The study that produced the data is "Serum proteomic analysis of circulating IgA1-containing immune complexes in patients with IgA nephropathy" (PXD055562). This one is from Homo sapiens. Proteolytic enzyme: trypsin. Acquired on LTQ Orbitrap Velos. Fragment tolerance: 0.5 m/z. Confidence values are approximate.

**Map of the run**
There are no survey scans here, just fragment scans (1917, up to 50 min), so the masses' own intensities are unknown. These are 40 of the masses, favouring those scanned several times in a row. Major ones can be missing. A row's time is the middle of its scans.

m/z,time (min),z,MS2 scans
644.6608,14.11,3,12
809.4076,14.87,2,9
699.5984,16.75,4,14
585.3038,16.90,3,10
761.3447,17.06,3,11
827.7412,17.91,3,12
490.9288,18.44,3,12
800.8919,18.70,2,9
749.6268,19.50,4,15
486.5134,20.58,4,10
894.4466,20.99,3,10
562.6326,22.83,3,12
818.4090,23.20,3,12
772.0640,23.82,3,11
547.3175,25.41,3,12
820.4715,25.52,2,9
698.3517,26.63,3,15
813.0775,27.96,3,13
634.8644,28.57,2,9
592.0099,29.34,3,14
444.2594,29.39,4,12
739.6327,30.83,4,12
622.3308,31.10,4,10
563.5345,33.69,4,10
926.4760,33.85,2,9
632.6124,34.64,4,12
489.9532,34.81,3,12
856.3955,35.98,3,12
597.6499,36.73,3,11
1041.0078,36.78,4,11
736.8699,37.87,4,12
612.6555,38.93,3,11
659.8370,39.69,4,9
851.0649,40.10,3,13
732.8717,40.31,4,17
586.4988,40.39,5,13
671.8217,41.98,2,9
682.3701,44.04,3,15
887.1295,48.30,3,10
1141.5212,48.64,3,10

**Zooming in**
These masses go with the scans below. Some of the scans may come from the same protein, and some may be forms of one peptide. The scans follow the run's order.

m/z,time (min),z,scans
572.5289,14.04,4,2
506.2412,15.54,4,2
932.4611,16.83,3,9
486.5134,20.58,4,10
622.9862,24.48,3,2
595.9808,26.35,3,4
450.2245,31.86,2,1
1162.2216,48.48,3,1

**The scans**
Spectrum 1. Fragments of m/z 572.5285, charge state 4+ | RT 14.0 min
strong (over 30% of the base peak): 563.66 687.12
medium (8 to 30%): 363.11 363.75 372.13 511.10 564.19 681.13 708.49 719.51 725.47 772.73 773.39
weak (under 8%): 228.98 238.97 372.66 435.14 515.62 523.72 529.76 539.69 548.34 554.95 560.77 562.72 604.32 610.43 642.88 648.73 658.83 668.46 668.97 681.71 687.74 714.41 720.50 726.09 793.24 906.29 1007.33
Peptide call: LDDDLEHQGGHVLDHGHKHK
Confidence: 0.99
Source protein: Kininogen-1 (KNG1, P01042)
Ion assignments: 687.12 (y18+++), 681.13 (y18-H2O+++), 772.73 (b14++), 719.51 (y19-H2O+++), 708.49 (b19-H2O+++), 372.13 (y6++), 228.98 (b2)

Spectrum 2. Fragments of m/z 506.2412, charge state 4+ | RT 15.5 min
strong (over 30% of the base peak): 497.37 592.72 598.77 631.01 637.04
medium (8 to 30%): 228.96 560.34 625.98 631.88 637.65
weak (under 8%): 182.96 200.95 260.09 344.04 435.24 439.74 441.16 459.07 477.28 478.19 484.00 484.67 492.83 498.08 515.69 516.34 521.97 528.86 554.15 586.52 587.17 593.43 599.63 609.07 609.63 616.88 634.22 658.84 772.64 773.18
Peptide call: LDDDLEHQGGHVLDHGHK
Confidence: 0.99
Source protein: Kininogen-1 (KNG1, P01042)
Ion assignments: 598.77 (y16+++), 637.04 (y17+++), 592.72 (y11++), 228.96 (b2), 560.34 (y15+++), 625.98 (b17+++), 478.19 (y4), 521.97 (y14+++), 200.95 (a2), 658.84 (b12++), 554.15 (b5-H2O), 459.07 (b4)

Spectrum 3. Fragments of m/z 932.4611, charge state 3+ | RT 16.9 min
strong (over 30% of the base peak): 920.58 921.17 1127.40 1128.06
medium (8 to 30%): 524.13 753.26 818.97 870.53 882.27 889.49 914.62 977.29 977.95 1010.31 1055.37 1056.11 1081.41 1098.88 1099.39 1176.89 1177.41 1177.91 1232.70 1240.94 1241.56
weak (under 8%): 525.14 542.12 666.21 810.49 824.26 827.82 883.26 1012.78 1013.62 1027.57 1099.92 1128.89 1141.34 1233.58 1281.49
Peptide call: EGKQVGSGVTTDQVQAEAKESGPTTYK
Confidence: 0.99
Source protein: Immunoglobulin heavy constant mu (IGHM, P01871) (or a close relative)
Ion assignments: 1127.40 (y22++), 818.97 (y15++), 1176.89 (y23++), 1241.56 (y24++), 977.95 (y18++), 870.53 (y25+++), 1055.37 (y20++), 889.49 (y26+++), 882.27 (y8), 1098.88 (y21++), 524.13 (b5-H2O), 1081.41 (y10), 753.26 (y7), 1010.31 (y9), 1141.34 (b12-H2O), 542.12 (b5), 666.21 (y6), 1281.49 (y12), 827.82 (y24+++), 883.26 (y8 iso1), 824.26 (b9-H2O), 1012.78 (b20-H2O++)

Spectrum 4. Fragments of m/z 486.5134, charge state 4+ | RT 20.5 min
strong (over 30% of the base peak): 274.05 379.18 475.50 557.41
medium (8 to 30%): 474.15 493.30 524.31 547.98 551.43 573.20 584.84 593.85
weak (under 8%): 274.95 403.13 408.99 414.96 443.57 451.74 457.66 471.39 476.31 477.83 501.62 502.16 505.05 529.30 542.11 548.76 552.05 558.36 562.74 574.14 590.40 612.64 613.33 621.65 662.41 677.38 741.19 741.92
Peptide call: none found

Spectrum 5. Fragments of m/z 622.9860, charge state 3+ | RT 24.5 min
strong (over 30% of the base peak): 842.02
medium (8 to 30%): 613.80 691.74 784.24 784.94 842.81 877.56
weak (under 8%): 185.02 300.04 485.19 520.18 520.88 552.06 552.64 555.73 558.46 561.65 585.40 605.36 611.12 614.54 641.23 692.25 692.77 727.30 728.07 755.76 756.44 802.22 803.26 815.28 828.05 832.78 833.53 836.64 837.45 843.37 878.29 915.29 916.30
Peptide call: LADGGATNQGRVEIFYR
Confidence: 0.99
Source protein: Galectin-3-binding protein (LGALS3BP, Q08380)
Ion assignments: 842.02 (y15++), 784.24 (y14++), 877.56 (y16++), 691.74 (y11++ or b14++)

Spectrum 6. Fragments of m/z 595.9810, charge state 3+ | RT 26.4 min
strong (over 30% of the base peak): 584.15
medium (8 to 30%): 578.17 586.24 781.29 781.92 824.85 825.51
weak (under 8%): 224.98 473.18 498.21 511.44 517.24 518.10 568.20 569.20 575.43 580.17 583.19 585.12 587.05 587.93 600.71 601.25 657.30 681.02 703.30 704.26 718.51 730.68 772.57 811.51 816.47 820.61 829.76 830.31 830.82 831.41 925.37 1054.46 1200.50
Peptide call: HSTFIPGTNKWAGLEK
Confidence: 0.99
Source protein: Apolipoprotein(a) (LPA, P08519)
Ion assignments: 824.85 (y15++), 586.24 (b5), 781.92 (y14++), 703.30 (y6), 568.20 (b5-H2O), 587.05 (b5 iso1), 820.61 (b15++), 772.57 (y14-H2O++), 811.51 (b15-H2O++), 704.26 (y6 iso1), 517.24 (y5), 600.71 (y11++), 569.20 (b5-H2O iso1), 1200.50 (y11), 473.18 (b4)

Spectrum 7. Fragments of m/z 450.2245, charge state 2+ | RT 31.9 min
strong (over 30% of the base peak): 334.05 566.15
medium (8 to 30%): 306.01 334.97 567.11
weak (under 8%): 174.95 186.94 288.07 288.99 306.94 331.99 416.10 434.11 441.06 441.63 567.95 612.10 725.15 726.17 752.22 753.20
Peptide call: FEGMFIR
Confidence: 0.75
Lower-ranked matches: anything else [0.25]
Source protein: E3 SUMO-protein ligase RanBP2 (RANBP2, P49792), if the peptide is right
Ion assignments: 566.15 (y4), 334.05 (b3), 567.11 (y4 iso1), 306.01 (a3), 752.22 (y6), 174.95 (y1), 753.20 (y6 iso1), 441.06 (parent-H2O++), 725.15 (b6), 288.07 (y2), 612.10 (b5), 726.17 (b6 iso1)

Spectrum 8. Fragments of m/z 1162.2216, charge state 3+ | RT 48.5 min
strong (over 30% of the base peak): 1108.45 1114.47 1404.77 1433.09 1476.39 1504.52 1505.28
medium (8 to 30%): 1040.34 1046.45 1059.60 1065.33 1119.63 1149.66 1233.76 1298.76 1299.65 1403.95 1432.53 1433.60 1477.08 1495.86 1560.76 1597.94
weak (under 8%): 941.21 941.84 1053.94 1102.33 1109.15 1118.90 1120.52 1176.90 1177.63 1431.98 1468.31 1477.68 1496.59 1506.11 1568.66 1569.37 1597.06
Peptide call: AAFGQGSGPIMLDEVQCTGTEASLADCKSLGWLK with an M+1 precursor
Confidence: 0.75
Lower-ranked matches: AAFGQ[Deamidated]GSGPIMLDEVQCTGTEASLADCKSLGWLK [0.10]; anything else [0.15]
Source protein: Galectin-3-binding protein (LGALS3BP, Q08380)
Ion assignments, taking the likeliest candidate: 1505.28 (y29++), 1114.47 (y32+++), 1404.77 (y26++), 1476.39 (y28++), 1433.09 (y27++), 1299.65 (y24++), 1597.94 (y31++), 1233.76 (y11), 1569.37 (y30++), 1177.63 (y22++), 941.84 (y18++)

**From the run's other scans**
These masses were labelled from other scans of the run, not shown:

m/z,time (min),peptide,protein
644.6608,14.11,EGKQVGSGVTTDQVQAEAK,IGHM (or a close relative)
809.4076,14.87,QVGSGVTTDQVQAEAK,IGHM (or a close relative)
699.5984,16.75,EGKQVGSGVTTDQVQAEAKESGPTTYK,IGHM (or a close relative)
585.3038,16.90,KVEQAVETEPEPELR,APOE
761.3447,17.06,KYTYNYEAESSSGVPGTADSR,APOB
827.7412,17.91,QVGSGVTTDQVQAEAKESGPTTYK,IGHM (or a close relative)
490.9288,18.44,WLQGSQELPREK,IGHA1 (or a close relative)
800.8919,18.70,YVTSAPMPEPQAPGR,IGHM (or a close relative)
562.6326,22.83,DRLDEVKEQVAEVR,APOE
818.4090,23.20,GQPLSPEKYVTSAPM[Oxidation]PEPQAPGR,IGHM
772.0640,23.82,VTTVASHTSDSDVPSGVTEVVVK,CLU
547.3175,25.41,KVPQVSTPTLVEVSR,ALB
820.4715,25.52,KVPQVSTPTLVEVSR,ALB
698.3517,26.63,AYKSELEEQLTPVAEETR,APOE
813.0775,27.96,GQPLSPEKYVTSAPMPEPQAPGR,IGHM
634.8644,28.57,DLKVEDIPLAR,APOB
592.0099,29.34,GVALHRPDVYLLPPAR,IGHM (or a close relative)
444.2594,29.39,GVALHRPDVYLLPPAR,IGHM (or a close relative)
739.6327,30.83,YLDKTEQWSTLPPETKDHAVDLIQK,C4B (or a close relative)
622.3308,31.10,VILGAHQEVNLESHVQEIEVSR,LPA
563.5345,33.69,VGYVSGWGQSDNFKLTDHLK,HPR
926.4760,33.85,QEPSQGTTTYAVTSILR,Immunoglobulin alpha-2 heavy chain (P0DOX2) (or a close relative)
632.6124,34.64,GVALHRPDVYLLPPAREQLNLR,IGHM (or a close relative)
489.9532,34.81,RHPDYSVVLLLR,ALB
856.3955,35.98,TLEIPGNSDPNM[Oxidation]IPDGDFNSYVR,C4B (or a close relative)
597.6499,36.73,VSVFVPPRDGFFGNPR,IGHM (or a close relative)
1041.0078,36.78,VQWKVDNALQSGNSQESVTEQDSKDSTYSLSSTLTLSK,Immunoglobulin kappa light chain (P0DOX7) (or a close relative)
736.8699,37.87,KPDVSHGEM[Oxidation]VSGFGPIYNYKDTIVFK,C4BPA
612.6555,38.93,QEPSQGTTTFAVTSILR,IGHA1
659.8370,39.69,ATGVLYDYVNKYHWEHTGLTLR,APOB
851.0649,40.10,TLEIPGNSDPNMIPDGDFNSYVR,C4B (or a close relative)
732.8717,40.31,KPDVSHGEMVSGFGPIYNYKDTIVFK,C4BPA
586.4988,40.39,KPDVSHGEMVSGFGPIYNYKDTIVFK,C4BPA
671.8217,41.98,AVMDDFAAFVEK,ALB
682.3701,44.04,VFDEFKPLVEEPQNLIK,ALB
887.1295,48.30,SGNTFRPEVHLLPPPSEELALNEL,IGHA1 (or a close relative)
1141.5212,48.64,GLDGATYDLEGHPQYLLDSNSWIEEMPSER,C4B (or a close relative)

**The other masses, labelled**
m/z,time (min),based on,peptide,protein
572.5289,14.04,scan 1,LDDDLEHQGGHVLDHGHKHK,KNG1
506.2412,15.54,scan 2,LDDDLEHQGGHVLDHGHK,KNG1
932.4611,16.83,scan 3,EGKQVGSGVTTDQVQAEAKESGPTTYK,IGHM (or a close relative)
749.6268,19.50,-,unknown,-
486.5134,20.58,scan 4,unknown,-
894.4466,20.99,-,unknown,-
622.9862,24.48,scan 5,LADGGATNQGRVEIFYR,LGALS3BP
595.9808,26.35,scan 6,HSTFIPGTNKWAGLEK,LPA
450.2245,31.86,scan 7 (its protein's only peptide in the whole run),FEGMFIR (uncertain),"RANBP2, if the peptide is right (rests on one peptide)"
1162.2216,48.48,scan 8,AAFGQGSGPIMLDEVQCTGTEASLADCKSLGWLK with an M+1 precursor (uncertain),LGALS3BP

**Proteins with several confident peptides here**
- Scans 1 and 2: 2 peptides of Kininogen-1 (KNG1, P01042). These scans cover residues 479-498 of its 644 residues.
- Scans 5 and 8: 2 peptides of Galectin-3-binding protein (LGALS3BP, Q08380). These scans cover residues 26-42 and 77-110 of its 585 residues.